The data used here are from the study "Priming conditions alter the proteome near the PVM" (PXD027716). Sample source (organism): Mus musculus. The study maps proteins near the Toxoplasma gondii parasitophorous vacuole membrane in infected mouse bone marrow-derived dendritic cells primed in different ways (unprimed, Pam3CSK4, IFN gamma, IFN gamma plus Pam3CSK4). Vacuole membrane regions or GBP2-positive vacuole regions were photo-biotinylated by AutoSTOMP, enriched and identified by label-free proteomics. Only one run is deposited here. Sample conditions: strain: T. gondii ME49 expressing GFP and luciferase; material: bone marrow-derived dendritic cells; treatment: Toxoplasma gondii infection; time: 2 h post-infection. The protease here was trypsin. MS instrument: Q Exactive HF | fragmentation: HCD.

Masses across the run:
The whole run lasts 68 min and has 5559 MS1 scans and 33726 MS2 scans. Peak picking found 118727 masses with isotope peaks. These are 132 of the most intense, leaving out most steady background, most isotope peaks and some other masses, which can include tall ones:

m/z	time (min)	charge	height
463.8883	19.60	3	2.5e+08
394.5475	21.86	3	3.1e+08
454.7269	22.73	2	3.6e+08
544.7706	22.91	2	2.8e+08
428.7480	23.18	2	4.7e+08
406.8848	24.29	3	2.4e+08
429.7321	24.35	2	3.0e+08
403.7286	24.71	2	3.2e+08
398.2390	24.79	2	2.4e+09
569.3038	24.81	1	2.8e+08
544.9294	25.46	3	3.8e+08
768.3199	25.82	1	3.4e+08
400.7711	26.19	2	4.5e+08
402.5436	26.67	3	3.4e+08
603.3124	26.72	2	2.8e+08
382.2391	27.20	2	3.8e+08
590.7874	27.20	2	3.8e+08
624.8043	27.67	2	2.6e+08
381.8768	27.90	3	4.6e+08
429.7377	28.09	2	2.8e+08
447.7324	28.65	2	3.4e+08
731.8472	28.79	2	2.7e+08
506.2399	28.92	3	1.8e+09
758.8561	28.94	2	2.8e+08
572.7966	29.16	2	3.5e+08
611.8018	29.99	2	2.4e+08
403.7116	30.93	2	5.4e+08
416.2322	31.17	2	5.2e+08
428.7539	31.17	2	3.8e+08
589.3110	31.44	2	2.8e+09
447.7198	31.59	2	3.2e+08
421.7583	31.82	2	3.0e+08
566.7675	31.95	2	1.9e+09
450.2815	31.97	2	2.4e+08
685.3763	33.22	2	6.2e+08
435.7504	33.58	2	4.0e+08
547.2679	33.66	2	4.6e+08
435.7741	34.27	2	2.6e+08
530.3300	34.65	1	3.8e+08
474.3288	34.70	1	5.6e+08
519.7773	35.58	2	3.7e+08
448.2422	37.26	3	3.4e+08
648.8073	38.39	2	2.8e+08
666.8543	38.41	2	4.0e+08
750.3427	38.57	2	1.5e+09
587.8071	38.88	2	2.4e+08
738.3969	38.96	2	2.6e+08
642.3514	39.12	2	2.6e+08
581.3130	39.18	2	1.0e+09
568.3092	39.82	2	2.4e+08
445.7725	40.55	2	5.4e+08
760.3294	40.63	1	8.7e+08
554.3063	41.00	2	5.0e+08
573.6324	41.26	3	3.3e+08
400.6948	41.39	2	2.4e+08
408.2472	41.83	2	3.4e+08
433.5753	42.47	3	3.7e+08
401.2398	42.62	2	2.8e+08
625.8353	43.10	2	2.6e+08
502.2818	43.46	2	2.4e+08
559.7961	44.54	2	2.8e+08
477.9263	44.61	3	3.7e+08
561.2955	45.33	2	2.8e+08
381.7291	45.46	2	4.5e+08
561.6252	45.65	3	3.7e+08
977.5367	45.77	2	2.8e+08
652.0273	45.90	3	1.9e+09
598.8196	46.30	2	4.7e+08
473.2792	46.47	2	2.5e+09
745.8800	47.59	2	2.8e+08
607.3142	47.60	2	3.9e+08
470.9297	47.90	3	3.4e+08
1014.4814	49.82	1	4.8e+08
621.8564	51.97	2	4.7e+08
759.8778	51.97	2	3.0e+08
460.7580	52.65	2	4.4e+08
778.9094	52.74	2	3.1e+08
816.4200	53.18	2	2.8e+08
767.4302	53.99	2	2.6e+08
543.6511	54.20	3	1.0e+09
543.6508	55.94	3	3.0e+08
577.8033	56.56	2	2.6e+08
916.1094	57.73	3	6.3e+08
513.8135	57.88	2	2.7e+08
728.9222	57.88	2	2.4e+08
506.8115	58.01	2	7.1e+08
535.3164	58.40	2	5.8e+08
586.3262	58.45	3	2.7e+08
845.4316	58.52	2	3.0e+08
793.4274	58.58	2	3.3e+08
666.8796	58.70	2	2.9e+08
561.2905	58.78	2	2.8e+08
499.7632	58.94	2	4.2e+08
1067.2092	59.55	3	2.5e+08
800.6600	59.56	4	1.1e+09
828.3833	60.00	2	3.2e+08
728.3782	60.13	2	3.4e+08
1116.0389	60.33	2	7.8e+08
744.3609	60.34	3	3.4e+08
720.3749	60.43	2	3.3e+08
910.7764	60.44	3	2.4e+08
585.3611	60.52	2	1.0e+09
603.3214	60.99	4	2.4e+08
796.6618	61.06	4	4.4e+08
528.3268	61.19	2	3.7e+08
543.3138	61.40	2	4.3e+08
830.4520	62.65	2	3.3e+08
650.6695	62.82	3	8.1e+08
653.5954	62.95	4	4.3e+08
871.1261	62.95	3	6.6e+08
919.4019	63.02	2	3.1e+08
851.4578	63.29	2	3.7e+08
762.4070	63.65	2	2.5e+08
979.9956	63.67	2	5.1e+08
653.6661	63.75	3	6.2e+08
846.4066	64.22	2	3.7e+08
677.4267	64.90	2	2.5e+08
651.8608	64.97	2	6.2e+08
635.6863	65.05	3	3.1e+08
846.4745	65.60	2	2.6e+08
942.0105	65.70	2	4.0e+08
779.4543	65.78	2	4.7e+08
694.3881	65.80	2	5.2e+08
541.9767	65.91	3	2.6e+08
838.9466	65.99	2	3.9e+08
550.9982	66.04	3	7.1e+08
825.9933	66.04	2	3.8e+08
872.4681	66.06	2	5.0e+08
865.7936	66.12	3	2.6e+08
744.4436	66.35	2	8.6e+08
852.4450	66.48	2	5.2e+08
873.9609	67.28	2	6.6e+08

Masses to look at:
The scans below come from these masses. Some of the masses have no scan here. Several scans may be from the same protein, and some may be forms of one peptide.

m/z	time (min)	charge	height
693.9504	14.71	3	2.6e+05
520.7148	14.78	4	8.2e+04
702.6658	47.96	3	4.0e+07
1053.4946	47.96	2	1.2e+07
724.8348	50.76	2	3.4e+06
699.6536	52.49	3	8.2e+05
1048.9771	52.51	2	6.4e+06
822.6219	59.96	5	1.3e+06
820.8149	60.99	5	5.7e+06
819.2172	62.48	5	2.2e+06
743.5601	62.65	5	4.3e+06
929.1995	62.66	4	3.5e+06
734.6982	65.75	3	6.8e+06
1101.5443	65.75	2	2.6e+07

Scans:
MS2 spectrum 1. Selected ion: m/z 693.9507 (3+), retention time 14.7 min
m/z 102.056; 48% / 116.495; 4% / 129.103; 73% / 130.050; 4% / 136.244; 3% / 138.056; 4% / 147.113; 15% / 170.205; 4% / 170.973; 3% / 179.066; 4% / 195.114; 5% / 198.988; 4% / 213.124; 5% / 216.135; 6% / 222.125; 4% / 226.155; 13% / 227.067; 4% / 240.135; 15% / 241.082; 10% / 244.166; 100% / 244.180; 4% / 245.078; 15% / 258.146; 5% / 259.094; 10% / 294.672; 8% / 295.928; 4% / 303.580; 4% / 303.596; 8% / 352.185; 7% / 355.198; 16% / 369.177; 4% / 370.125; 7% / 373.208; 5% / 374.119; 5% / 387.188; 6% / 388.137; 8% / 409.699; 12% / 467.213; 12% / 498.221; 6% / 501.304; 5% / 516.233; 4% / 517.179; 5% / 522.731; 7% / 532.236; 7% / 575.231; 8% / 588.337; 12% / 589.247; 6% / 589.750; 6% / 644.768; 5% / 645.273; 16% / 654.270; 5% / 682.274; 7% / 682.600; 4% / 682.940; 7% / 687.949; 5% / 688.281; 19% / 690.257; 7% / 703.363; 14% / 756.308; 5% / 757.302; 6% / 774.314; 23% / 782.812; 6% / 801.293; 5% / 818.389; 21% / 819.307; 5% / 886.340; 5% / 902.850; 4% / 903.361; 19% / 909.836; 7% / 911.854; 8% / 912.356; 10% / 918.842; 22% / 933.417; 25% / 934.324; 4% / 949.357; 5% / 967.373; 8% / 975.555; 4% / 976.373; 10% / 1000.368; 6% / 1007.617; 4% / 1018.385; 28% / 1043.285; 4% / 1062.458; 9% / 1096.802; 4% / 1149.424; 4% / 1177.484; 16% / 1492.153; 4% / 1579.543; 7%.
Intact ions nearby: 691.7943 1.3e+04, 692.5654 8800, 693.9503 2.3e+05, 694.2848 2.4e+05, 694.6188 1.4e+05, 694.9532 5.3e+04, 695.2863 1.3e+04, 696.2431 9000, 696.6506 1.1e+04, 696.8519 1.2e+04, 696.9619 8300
First choice: KEEEEEEDEDDDSKEPK (99%)
Source protein: Chromodomain-helicase-DNA-binding protein 4 (Chd4, Q6PDQ2)
Peaks accounted for: immonium E 102.056, y1-18 129.103, y1 147.113, internal SK 216.135, y2-18 226.155, internal ED-18 227.067, b2-18 240.135, internal EE-18 241.082, y2 244.166, internal ED 245.078, b2 258.146, internal EE 259.094, y5^2 294.672, y6^2 352.185, y3-18 355.198, b3-18 369.177, internal EEE-18 370.125, y3 373.208, internal EED 374.119, b3 387.188, internal EEE 388.137, y7^2 409.699, y8^2 467.213, b4-18 498.221, y4 501.304, b4 516.233, internal EEEE 517.179, y9-18^2 522.731, y5 588.337, y10^2 589.247, y10^2+i 589.750, y11-18^2 644.768, b5 645.273, precursor-18^3 687.949, precursor-17^3 688.281, y6 703.363, b6-18 756.308, b6 774.314, y13^2 782.812, y7 818.389, b7-17 886.340, y15-18^2 902.850, b7 903.361, b15-18^2 909.836, y15^2 911.854, y15^2+i 912.356, b15^2 918.842, y8 933.417, b16^2 967.373, y16^2 976.373, b8-18 1000.368, b8 1018.385, y9 1062.458, y10 1177.484, b13 1579.543

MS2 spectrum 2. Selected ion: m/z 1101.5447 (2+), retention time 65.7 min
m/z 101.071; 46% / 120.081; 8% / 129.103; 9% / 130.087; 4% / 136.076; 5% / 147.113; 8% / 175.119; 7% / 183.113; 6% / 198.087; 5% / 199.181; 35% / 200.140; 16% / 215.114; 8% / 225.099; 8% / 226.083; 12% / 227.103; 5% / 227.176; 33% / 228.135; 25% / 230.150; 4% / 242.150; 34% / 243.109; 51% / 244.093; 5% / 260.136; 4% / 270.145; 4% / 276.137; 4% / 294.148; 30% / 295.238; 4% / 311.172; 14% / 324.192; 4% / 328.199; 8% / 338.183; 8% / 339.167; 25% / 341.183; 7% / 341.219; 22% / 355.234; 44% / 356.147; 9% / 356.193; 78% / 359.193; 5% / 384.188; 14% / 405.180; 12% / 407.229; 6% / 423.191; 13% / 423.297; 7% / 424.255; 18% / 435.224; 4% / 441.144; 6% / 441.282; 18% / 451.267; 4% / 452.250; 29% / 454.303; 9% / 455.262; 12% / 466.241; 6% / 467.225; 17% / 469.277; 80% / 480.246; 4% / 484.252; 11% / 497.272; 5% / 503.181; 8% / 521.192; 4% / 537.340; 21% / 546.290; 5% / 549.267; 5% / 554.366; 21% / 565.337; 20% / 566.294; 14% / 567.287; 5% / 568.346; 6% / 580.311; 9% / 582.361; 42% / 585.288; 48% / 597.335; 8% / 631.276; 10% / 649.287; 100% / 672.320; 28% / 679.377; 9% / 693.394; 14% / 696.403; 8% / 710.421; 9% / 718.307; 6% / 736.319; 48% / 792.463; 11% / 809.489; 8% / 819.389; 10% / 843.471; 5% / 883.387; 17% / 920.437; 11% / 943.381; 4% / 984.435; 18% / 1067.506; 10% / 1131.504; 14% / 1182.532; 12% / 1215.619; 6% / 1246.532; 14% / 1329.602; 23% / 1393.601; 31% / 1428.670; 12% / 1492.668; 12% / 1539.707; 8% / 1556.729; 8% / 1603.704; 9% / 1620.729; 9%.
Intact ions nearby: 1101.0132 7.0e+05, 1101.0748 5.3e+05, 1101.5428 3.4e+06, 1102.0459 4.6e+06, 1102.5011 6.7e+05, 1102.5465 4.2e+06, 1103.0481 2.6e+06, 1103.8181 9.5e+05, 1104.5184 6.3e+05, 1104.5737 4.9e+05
First choice: ILQNIQVFDFTFSPEEM[Oxidation]K (99%)
Source protein: Aldo-keto reductase family 1 member A1 (Akr1a1, Q9JII6)
Peaks accounted for: immonium Q 101.071, immonium F 120.081, y1-18 129.103, y1-17 130.087, y1 147.113, a2 199.181, internal NI-28 200.140, internal QN-28 215.114, internal PE 227.103, b2 227.176, internal NI 228.135, y2-64 230.150, internal LQ 242.150, internal QN 243.109, y2-18 276.137, y2 294.148, internal IQV 341.219, b3 355.234, internal PEE 356.147, internal LQN 356.193, y3-64 359.193, y3-18 405.180, y3 423.191, a4 441.282, b4-18 451.267, b4-17 452.250, internal NIQV 455.262, b4 469.277, internal QNIQ 484.252, internal PEEM[Oxidation] 503.181, a5 554.366, b5-17 565.337, b5 582.361, y5-64 585.288, y5-18 631.276, y5 649.287, y6-64 672.320, b6-17 693.394, b6 710.421, y6-18 718.307, y6 736.319, b7-17 792.463, b7 809.489, y7-64 819.389, y7 883.387, y8-64 920.437, y8 984.435, y9-64 1067.506, y9 1131.504, y10-64 1182.532, y10 1246.532, y11-64 1329.602, y11 1393.601, y12-64 1428.670, y12 1492.668, y13-64 1556.729, y13-17 1603.704, y13 1620.729

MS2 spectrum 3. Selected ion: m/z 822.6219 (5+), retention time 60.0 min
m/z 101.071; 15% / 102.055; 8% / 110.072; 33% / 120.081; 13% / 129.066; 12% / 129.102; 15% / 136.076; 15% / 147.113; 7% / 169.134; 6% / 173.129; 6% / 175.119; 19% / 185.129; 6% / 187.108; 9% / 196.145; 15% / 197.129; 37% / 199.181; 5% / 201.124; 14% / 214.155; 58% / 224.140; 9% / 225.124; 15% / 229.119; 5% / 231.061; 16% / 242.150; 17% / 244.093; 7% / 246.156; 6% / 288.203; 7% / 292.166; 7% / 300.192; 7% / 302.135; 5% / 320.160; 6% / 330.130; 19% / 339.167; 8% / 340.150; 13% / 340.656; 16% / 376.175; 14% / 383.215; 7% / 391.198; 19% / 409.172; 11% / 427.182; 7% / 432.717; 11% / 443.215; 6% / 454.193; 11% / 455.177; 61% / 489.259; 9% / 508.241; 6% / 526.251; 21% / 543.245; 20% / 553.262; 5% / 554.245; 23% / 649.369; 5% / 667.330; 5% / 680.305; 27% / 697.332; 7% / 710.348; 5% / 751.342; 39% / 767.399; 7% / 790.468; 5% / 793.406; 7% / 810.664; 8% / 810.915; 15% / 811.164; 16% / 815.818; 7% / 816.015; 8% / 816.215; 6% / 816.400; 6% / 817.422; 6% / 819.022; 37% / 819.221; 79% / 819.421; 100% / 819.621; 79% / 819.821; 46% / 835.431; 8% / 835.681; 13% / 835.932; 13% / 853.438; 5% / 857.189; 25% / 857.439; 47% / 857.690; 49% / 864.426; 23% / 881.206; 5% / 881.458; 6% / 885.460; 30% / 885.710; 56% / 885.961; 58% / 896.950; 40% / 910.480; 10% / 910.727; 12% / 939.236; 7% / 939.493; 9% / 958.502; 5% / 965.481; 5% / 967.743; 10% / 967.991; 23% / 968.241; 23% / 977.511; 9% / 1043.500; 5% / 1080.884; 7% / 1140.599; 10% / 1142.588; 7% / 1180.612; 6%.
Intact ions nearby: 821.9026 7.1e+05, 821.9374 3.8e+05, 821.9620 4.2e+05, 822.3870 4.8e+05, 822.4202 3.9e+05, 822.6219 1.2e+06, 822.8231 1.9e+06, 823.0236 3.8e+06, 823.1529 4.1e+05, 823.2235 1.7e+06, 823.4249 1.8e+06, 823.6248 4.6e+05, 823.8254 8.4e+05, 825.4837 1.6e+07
First choice: QIDDVLSVASVRPAVLQVEC[Carbamidomethyl]HPYLAQNELIAHC[Carbamidomethyl]HAR (90%)
Source protein: Aldo-keto reductase family 1 member A1 (Akr1a1, Q9JII6)
Peaks accounted for: a1 101.071, immonium E 102.055, immonium H 110.072, immonium Y 136.076, y1 175.119, a2 214.155, b2-18 224.140, b2-17 225.124, b2 242.150, y2 246.156, internal VLS 300.192, internal DDV 330.130, b3-18 339.167, b3-17 340.150, y5^2 340.656, y6^2 376.175, y3 383.215, y7^2 432.717, internal IDDV 443.215, b4-18 454.193, b4-17 455.177, y8^2 489.259, y4 543.245, b5-18 553.262, b5-17 554.245, b6-17 667.330, y5 680.305, y17^3 697.332, y12^2 710.348, y6 751.342, precursor-18^5 819.022, precursor-17^5 819.221, precursor-17^5+i 819.421, precursor-17^5+2i 819.621, precursor-17^5+3i 819.821, b8-17 853.438, y7 864.426, y15^2 896.950, y16^2 965.481, y8 977.511, y30^3 1142.588

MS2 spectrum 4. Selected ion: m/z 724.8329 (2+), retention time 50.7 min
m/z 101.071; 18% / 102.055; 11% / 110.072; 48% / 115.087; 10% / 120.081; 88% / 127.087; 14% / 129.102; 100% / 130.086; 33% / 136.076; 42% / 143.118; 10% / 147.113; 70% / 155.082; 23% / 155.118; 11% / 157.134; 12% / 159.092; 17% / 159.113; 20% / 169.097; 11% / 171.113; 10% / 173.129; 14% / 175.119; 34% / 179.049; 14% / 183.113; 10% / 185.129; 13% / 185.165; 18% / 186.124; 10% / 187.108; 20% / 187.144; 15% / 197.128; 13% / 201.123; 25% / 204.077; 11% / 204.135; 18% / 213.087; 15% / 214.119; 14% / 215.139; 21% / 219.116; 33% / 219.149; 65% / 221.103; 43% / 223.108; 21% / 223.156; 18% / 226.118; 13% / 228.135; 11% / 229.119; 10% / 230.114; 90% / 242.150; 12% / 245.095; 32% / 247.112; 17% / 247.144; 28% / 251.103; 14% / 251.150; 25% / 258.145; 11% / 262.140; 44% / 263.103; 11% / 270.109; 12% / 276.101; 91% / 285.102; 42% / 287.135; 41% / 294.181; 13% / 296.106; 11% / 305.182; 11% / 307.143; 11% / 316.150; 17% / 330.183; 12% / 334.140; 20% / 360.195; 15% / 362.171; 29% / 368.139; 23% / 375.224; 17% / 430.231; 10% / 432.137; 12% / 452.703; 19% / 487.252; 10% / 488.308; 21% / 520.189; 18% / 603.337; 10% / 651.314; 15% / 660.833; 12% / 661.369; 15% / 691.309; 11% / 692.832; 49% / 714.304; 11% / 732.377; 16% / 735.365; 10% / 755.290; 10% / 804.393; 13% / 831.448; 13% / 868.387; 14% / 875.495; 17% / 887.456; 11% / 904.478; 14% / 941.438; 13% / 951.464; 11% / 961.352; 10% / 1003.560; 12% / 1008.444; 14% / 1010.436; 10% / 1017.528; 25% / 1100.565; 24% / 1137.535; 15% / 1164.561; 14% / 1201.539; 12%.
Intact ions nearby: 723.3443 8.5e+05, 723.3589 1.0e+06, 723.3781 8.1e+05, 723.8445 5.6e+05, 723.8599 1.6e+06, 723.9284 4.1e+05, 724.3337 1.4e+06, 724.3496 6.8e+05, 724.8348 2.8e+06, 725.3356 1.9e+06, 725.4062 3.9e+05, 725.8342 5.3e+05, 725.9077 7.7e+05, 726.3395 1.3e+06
First choice: M[Oxidation]HM[Oxidation]WVEDLLDK (99%)
Source protein: Prenylcysteine oxidase 1 (Pcyox1, Q9CQF9)
Peaks accounted for: immonium E 102.055, immonium H 110.072, y1-18 129.102, y1-17 130.086, y1 147.113, immonium W 159.092, b2-64 221.103, y2 262.140, b2 285.102, b3-64 368.139, y3 375.224, b3 432.137, y4 488.308, y5 603.337, y10^2 651.314, precursor-64^2 692.832, y6 732.377, y7 831.448, b7 961.352, b8-64 1010.436, y8 1017.528, y9-64 1100.565, y9 1164.561

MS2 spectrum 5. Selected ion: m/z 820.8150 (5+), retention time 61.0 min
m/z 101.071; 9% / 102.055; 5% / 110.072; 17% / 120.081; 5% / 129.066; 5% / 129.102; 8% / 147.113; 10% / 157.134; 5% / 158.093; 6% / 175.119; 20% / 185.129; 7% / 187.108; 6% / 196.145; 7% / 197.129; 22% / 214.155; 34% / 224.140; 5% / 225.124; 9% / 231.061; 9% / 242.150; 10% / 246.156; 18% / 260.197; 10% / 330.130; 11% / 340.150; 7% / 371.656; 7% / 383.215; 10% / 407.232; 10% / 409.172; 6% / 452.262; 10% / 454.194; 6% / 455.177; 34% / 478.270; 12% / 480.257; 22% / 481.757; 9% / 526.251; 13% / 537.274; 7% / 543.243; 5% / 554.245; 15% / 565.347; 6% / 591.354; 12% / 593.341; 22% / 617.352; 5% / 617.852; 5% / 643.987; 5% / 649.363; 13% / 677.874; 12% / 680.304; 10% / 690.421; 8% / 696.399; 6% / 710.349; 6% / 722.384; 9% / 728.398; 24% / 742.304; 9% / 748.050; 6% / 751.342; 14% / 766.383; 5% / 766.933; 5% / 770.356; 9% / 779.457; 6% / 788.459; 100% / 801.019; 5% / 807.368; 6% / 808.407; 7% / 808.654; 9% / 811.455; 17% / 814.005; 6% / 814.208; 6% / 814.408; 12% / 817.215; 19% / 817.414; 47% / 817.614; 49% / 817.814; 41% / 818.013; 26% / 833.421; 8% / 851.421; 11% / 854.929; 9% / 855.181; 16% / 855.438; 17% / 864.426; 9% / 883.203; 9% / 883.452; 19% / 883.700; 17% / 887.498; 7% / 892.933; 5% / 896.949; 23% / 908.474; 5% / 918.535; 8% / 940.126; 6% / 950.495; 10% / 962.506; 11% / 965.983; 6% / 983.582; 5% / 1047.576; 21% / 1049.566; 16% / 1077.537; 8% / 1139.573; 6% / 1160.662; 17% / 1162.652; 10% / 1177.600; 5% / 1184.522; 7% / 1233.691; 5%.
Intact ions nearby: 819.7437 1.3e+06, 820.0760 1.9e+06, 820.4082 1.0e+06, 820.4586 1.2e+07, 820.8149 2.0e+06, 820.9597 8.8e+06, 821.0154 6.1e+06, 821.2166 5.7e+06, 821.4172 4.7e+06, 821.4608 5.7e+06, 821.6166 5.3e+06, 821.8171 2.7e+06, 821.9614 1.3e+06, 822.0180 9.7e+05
First choice: QIDDVLSVASVRPAVLQVEC[Trioxidation]HPYLAQNELIAHC[Carbamidomethyl]HAR (30%)
Source protein: Aldo-keto reductase family 1 member A1 (Akr1a1, Q9JII6), if the peptide is right
Peaks accounted for: a1 101.071, immonium E 102.055, immonium H 110.072, y1-17 158.093, y1 175.119, a2 214.155, b2-18 224.140, b2-17 225.124, b2 242.150, y2 246.156, internal DDV 330.130, b3-17 340.150, y3 383.215, b4-18 454.194, b4-17 455.177, y4 543.243, b5-17 554.245, y16^3 643.987, y5 680.304, y12^2 710.349, y6 751.342, b15-18^2 766.933, y19^3 770.356, precursor-18^5 817.215, precursor-17^5 817.414, precursor-17^5+i 817.614, precursor-17^5+2i 817.814, precursor-17^5+3i 818.013, y7 864.426, b17-18^2 887.498, y15^2 896.949, y28^3 1077.537, y30^3 1139.573

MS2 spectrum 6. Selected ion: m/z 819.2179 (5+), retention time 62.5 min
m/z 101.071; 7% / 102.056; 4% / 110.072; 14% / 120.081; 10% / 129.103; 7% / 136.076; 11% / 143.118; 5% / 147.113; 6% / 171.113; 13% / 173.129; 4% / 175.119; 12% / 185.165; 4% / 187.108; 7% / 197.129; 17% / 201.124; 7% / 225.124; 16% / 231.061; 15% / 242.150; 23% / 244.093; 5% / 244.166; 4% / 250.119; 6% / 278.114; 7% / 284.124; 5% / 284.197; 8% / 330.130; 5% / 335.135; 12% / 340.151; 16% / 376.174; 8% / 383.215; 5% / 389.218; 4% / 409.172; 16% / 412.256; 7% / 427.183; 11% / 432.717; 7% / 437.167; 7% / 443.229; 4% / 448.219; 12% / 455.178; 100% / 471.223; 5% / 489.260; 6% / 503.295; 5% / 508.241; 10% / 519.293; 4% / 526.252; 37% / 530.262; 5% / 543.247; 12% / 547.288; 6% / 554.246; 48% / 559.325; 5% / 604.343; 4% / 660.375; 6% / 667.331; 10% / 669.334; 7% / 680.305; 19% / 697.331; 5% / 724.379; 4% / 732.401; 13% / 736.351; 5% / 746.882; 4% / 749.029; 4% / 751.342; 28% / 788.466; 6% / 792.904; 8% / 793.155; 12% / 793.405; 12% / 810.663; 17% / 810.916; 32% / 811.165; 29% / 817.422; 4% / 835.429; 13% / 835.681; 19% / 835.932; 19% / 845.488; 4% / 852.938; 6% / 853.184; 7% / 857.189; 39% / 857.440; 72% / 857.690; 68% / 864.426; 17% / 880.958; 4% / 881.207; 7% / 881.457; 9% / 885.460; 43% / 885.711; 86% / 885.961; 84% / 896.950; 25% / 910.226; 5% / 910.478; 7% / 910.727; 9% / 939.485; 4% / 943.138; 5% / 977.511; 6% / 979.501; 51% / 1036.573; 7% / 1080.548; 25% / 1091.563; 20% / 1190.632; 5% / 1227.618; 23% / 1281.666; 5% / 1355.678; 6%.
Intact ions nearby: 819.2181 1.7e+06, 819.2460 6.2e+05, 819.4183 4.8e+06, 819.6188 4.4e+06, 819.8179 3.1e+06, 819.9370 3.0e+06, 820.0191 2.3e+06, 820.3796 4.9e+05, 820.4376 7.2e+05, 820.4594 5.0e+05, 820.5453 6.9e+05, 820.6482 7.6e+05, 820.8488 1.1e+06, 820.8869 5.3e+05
Compared with scan 3, this peptide measures about 17.02 Da lighter. Recurring here: scan 3's y6, y6^2, y7, y7^2, y8, y8^2, y15^2 and y17^3. Moved by the same mass: that scan's b2 to 225.124.
First choice: [Gln->pyro-Glu]-QIDDVLSVASVRPAVLQVEC[Carbamidomethyl]HPYLAQNELIAHC[Carbamidomethyl]HAR (90%)
Source protein: Aldo-keto reductase family 1 member A1 (Akr1a1, Q9JII6)
Peaks accounted for: immonium Q 101.071, immonium E 102.056, immonium H 110.072, immonium Y 136.076, y1 175.119, a2 197.129, b2 225.124, internal AVL 284.197, internal DDV 330.130, b3 340.151, y6^2 376.174, y3 383.215, internal AVLQ 412.256, a4 427.183, y7^2 432.717, b4-18 437.167, b4 455.178, y8^2 489.260, a5 526.252, y4 543.247, b5 554.246, b6 667.331, y5 680.305, y17^3 697.331, b7-18 736.351, y6 751.342, y7 864.426, y15^2 896.950, y8 977.511, y28^3 1080.548
Likely also present: NYGLVPEEDITFIK, charge 2, m/z 819.43; its peaks: y1 147.113, b2 278.114, b3 335.135, b4 448.219, b5 547.288, y9 1091.563, y10 1190.632

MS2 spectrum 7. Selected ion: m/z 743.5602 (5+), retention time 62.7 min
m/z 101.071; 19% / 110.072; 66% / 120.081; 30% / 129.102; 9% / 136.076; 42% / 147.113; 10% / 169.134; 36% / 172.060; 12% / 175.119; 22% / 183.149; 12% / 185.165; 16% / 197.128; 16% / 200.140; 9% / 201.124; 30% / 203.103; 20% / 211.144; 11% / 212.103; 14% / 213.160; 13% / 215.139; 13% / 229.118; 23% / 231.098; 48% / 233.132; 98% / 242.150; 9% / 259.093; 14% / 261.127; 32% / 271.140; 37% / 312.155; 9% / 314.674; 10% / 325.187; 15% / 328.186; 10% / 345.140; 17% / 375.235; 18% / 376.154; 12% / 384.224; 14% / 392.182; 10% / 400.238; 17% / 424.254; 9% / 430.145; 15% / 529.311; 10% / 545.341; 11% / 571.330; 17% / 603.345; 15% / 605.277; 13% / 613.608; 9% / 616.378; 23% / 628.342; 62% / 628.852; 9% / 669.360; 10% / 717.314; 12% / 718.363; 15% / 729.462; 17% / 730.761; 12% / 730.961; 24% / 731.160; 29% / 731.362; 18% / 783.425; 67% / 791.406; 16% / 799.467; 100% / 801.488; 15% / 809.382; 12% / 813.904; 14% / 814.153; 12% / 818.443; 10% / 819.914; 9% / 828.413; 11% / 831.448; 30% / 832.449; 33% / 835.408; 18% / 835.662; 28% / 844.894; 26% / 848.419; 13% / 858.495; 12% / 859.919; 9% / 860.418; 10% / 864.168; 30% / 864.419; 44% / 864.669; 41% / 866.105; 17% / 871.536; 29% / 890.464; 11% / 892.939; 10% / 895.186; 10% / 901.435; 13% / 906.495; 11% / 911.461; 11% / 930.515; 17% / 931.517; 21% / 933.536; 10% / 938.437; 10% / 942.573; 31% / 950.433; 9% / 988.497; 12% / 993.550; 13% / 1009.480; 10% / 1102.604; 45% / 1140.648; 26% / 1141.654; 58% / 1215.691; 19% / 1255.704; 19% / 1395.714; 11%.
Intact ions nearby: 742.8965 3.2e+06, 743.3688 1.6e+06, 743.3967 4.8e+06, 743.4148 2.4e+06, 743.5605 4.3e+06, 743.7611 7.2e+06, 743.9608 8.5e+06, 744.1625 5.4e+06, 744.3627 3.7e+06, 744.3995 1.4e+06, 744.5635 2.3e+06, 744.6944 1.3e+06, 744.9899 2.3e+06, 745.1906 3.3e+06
First choice: M[Oxidation]LDSGADYLHLDVM[Oxidation]DGHFVPNITFGHPVVESLR (90%)
Source protein: Ribulose-phosphate 3-epimerase (Rpe, Q8VEE0)
Peaks accounted for: immonium H 110.072, immonium F 120.081, immonium Y 136.076, y1 175.119, b2-64 197.128, a2 233.132, b2 261.127, b3-64 312.155, internal PNI 325.187, internal LDV 328.186, y3 375.235, b3 376.154, y7^2 400.238, internal VPNI 424.254, y5 603.345, y18^3 669.360, precursor-64^5 730.761, precursor-64^5+i 730.961, precursor-64^5+2i 731.160, precursor-64^5+3i 731.362, y14^2 783.425, y7 799.467, y16^2 906.495, y24^3 911.461, y9 993.550
Likely also present: DLYANTVLSGGTTM[Oxidation]YPGIADR, charge 3, m/z 744.36; its peaks: b2 229.118, b3 392.182, y6 628.342, y7 791.406, b8 890.464, y8 938.437

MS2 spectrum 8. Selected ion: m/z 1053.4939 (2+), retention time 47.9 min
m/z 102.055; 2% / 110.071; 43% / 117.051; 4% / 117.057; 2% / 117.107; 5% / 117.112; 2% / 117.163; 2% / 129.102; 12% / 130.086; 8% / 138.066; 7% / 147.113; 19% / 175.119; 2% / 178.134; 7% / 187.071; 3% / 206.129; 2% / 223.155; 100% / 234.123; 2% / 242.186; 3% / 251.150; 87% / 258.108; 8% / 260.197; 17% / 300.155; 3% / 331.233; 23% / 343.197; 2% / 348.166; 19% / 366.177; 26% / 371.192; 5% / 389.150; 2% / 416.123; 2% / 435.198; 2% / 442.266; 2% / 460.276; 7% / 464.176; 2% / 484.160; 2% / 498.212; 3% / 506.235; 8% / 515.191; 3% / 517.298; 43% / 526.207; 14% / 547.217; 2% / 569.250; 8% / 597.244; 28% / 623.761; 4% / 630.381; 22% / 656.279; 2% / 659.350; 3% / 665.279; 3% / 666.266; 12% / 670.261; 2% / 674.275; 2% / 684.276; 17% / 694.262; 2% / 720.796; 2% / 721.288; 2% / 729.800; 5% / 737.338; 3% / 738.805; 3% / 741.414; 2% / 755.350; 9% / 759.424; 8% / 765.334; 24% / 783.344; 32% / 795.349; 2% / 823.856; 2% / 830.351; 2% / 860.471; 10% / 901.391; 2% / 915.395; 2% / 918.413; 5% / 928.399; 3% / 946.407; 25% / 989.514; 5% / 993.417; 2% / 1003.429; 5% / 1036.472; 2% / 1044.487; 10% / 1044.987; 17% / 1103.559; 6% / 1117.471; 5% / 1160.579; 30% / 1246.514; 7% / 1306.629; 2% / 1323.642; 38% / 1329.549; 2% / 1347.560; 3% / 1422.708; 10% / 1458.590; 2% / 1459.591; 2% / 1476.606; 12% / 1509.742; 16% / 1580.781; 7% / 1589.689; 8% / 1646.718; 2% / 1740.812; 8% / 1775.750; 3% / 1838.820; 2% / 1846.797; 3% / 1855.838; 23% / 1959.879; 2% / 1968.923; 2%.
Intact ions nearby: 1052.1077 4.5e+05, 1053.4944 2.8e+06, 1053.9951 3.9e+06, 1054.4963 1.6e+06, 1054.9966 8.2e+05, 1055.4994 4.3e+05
First choice: HIDC[Carbamidomethyl]ASVYGNETEIGEALK (99%)
Source protein: Aldo-keto reductase family 1 member A1 (Akr1a1, Q9JII6)
Peaks accounted for: immonium E 102.055, immonium H 110.071, y1-18 129.102, y1-17 130.086, y1 147.113, internal GE 187.071, a2 223.155, y2-18 242.186, b2 251.150, internal GEA 258.108, y2 260.197, internal EIG 300.155, y3 331.233, b3-18 348.166, b3 366.177, internal IGEA 371.192, internal IDC[Carbamidomethyl] 389.150, y4-18 442.266, y4 460.276, internal YGNE 464.176, a4 498.212, y5 517.298, b4 526.207, a5 569.250, b5 597.244, b11^2 623.761, y6 630.381, a6 656.279, b12-18^2 665.279, b6-18 666.266, b6 684.276, b13-18^2 729.800, b13^2 738.805, y7-18 741.414, a7 755.350, y7 759.424, b7-18 765.334, b7 783.344, b14^2 795.349, b15^2 823.856, y8 860.471, a8 918.413, b8-18 928.399, b8 946.407, y9 989.514, b9 1003.429, precursor-18^2 1044.487, precursor-17^2 1044.987, y10 1103.559, b10 1117.471, y11 1160.579, b11 1246.514, y12 1323.642, b12-18 1329.549, b12 1347.560, y13 1422.708, b13-18 1458.590, b13-17 1459.591, b13 1476.606, y14 1509.742, y15 1580.781, b14 1589.689, b15 1646.718, y16 1740.812, b16 1775.750, y17-17 1838.820, b17 1846.797, y17 1855.838, b18 1959.879, y18 1968.923

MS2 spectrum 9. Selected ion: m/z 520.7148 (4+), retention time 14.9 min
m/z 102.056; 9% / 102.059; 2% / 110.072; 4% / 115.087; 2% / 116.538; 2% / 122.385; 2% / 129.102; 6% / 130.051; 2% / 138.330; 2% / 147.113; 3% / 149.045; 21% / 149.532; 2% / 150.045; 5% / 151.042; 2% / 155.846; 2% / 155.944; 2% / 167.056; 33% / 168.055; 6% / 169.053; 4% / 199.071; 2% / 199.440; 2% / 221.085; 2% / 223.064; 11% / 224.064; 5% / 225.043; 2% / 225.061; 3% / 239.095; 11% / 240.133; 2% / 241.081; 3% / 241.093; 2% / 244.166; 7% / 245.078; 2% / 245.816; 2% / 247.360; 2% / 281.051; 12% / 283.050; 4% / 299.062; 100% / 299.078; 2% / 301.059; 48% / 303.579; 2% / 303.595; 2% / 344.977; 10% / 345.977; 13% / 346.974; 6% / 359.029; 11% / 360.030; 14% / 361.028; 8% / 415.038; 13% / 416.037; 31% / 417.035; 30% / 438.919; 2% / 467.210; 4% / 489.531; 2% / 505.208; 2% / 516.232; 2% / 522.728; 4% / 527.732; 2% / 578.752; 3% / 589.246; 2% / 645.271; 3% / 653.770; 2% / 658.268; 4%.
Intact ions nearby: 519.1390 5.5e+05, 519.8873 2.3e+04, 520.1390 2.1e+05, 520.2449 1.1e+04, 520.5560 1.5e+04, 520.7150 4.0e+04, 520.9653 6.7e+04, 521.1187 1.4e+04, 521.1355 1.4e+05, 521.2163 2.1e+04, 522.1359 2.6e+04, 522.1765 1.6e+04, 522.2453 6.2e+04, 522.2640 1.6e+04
Same neutral mass as scan 1, at another charge and at about the same time. Shared peaks include scan 1's b4, b5, y1, y2, y8^2 and y10^2.
First choice: KEEEEEEDEDDDSKEPK (90%)
Source protein: Chromodomain-helicase-DNA-binding protein 4 (Chd4, Q6PDQ2)
Peaks accounted for: immonium E 102.056, y1-18 129.102, y1 147.113, b2-18 240.133, y2 244.166, y8^2 467.210, b4 516.232, y9-18^2 522.728, y10^2 589.246, b5 645.271, y11^2 653.770

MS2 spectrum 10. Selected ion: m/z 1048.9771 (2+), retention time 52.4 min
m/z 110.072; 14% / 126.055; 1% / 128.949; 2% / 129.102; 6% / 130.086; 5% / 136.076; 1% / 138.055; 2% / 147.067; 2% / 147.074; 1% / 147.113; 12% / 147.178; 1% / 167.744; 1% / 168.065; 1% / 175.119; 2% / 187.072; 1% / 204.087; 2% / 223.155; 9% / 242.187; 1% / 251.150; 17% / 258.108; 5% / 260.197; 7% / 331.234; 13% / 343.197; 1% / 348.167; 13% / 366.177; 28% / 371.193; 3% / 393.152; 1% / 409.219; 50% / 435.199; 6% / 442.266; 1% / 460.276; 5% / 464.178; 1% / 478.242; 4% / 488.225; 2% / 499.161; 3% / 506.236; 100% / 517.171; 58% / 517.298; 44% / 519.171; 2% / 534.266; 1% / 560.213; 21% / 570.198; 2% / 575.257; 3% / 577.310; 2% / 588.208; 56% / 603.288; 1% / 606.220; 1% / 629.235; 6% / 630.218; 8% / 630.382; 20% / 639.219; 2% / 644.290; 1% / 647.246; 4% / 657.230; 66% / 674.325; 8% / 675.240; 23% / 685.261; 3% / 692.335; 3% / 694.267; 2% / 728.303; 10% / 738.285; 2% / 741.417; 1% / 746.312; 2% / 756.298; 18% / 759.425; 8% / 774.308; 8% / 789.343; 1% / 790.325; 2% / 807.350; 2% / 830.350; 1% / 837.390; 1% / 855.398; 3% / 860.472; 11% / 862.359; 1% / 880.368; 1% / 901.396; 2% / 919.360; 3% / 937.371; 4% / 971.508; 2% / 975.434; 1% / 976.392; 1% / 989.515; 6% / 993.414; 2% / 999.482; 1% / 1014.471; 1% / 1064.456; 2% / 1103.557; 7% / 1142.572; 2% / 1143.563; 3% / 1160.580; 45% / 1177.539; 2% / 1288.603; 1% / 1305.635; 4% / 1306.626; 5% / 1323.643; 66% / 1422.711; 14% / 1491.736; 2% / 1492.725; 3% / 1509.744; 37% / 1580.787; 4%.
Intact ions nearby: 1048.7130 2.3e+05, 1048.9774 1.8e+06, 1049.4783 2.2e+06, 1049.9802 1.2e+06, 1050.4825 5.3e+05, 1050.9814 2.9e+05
Compared with scan 8, this peptide measures about 9.03 Da lighter. Shared peaks include that scan's y8, y9, y10, y11, y12, y13, y14 and y15. Shifted by that mass: scan 8's b4 to 517.171, b5 to 588.208, b6 to 675.240, b7 to 774.308, b8 to 937.371.
First choice: HIDC[Trioxidation]ASVYGNETEIGEALK (90%)
Source protein: Aldo-keto reductase family 1 member A1 (Akr1a1, Q9JII6)
Peaks accounted for: immonium H 110.072, y1-18 129.102, y1-17 130.086, immonium Y 136.076, y1 147.113, internal GE 187.072, a2 223.155, y2-18 242.187, b2 251.150, internal GEA 258.108, y2 260.197, y3 331.234, b3-18 348.167, b3 366.177, internal IGEA 371.193, y4-18 442.266, y4 460.276, internal YGNE 464.178, b4-18 499.161, b4 517.171, y5 517.298, a5 560.213, b5-18 570.198, b5 588.208, y6 630.382, a6 647.246, b6-18 657.230, b6 675.240, y7-18 741.417, a7 746.312, b7-18 756.298, y7 759.425, b7 774.308, y8 860.472, b8-18 919.360, b8 937.371, y9-18 971.508, b9-18 976.392, y9 989.515, y10 1103.557, y11-18 1142.572, y11-17 1143.563, y11 1160.580, y12-18 1305.635, y12-17 1306.626, y12 1323.643, y13 1422.711, y14-18 1491.736, y14-17 1492.725, y14 1509.744, y15 1580.787

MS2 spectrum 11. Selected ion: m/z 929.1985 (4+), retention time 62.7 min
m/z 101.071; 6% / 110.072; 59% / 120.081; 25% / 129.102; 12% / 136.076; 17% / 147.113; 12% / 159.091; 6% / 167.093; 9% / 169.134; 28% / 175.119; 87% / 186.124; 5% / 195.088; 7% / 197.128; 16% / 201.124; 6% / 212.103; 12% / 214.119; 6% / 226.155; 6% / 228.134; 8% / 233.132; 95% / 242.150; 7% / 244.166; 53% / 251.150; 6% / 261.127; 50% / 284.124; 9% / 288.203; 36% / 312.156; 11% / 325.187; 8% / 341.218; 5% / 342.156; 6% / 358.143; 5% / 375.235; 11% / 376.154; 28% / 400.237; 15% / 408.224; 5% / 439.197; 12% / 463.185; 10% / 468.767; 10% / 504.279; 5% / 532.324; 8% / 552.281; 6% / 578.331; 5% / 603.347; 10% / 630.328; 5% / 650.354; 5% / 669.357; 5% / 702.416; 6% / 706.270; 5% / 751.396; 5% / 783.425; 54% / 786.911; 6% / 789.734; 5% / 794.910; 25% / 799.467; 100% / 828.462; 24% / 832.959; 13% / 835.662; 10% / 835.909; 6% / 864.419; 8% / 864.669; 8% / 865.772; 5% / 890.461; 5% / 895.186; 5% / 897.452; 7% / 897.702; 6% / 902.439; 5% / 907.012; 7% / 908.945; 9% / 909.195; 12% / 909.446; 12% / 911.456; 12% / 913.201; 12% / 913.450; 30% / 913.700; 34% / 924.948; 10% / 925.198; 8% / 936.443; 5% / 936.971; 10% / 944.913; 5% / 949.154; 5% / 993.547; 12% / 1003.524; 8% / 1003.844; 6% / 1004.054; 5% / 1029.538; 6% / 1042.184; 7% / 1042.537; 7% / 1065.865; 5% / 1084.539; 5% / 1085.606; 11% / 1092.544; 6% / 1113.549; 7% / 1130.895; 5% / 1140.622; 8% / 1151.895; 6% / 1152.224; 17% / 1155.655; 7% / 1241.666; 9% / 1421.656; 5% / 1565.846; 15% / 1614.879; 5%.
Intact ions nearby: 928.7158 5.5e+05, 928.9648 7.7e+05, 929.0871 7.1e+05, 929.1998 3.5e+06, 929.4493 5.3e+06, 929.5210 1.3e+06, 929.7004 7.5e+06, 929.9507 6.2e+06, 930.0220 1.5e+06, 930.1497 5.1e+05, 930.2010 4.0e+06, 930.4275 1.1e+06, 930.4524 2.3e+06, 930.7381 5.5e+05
The same neutral mass as scan 7, in a different charge state and at about the same time. Shared peaks include that scan's y3, y5, y7, y7^2, y9, y14^2, y18^3 and y24^3.
First choice: M[Oxidation]LDSGADYLHLDVM[Oxidation]DGHFVPNITFGHPVVESLR (99%)
Source protein: Ribulose-phosphate 3-epimerase (Rpe, Q8VEE0)
Peaks accounted for: immonium H 110.072, immonium F 120.081, immonium Y 136.076, internal GH-28 167.093, y1 175.119, internal GH 195.088, b2-64 197.128, internal SL 201.124, internal PN 212.103, internal NI 228.134, a2 233.132, internal LH 251.150, b2 261.127, y2 288.203, b3-64 312.156, internal PNI 325.187, internal GHF 342.156, b3-18 358.143, y3 375.235, b3 376.154, y7^2 400.237, b4 463.185, y8^2 468.767, y4 504.279, y5 603.347, internal PNITFG 630.328, y17^3 650.354, y18^3 669.357, y6 702.416, b7 706.270, y14^2 783.425, y21^3 789.734, y7 799.467, y15^2 832.959, y23^3 865.772, y24^3 911.456, precursor-64^4 913.201, precursor-64^4+i 913.450, precursor-64^4+2i 913.700, precursor-17^4 924.948, precursor-17^4+i 925.198, y25^3 949.154, y9 993.547, y29^3 1084.539, y30^3 1113.549, y10 1140.622, y31^3 1151.895, y31^3+i 1152.224, y11 1241.666, y14 1565.846

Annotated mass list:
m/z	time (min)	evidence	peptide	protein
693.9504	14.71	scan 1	KEEEEEEDEDDDSKEPK	Chd4
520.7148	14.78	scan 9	KEEEEEEDEDDDSKEPK	Chd4
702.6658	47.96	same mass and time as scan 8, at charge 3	HIDC[Carbamidomethyl]ASVYGNETEIGEALK	Akr1a1
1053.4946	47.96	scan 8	HIDC[Carbamidomethyl]ASVYGNETEIGEALK	Akr1a1
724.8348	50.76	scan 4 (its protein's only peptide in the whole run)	M[Oxidation]HM[Oxidation]WVEDLLDK	Pcyox1 (rests on one peptide)
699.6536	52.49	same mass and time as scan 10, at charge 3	HIDC[Trioxidation]ASVYGNETEIGEALK	Akr1a1
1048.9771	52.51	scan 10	HIDC[Trioxidation]ASVYGNETEIGEALK	Akr1a1
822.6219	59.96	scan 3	QIDDVLSVASVRPAVLQVEC[Carbamidomethyl]HPYLAQNELIAHC[Carbamidomethyl]HAR	Akr1a1
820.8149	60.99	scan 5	QIDDVLSVASVRPAVLQVEC[Trioxidation]HPYLAQNELIAHC[Carbamidomethyl]HAR (only a guess)	Akr1a1, if the peptide is right
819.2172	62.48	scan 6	[Gln->pyro-Glu]-QIDDVLSVASVRPAVLQVEC[Carbamidomethyl]HPYLAQNELIAHC[Carbamidomethyl]HAR	Akr1a1
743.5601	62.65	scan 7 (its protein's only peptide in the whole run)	M[Oxidation]LDSGADYLHLDVM[Oxidation]DGHFVPNITFGHPVVESLR	Rpe (rests on one peptide)
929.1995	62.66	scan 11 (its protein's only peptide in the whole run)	M[Oxidation]LDSGADYLHLDVM[Oxidation]DGHFVPNITFGHPVVESLR	Rpe (rests on one peptide)
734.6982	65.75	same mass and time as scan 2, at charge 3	ILQNIQVFDFTFSPEEM[Oxidation]K	Akr1a1
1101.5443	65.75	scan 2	ILQNIQVFDFTFSPEEM[Oxidation]K	Akr1a1

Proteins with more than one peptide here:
- Scans 2, 3, 6, 8 and 10: 3 peptides of Aldo-keto reductase family 1 member A1 (Akr1a1, Q9JII6). These scans cover residues 43-61, 168-203 and 270-287 of its 325 residues. Scan 5 may belong here too.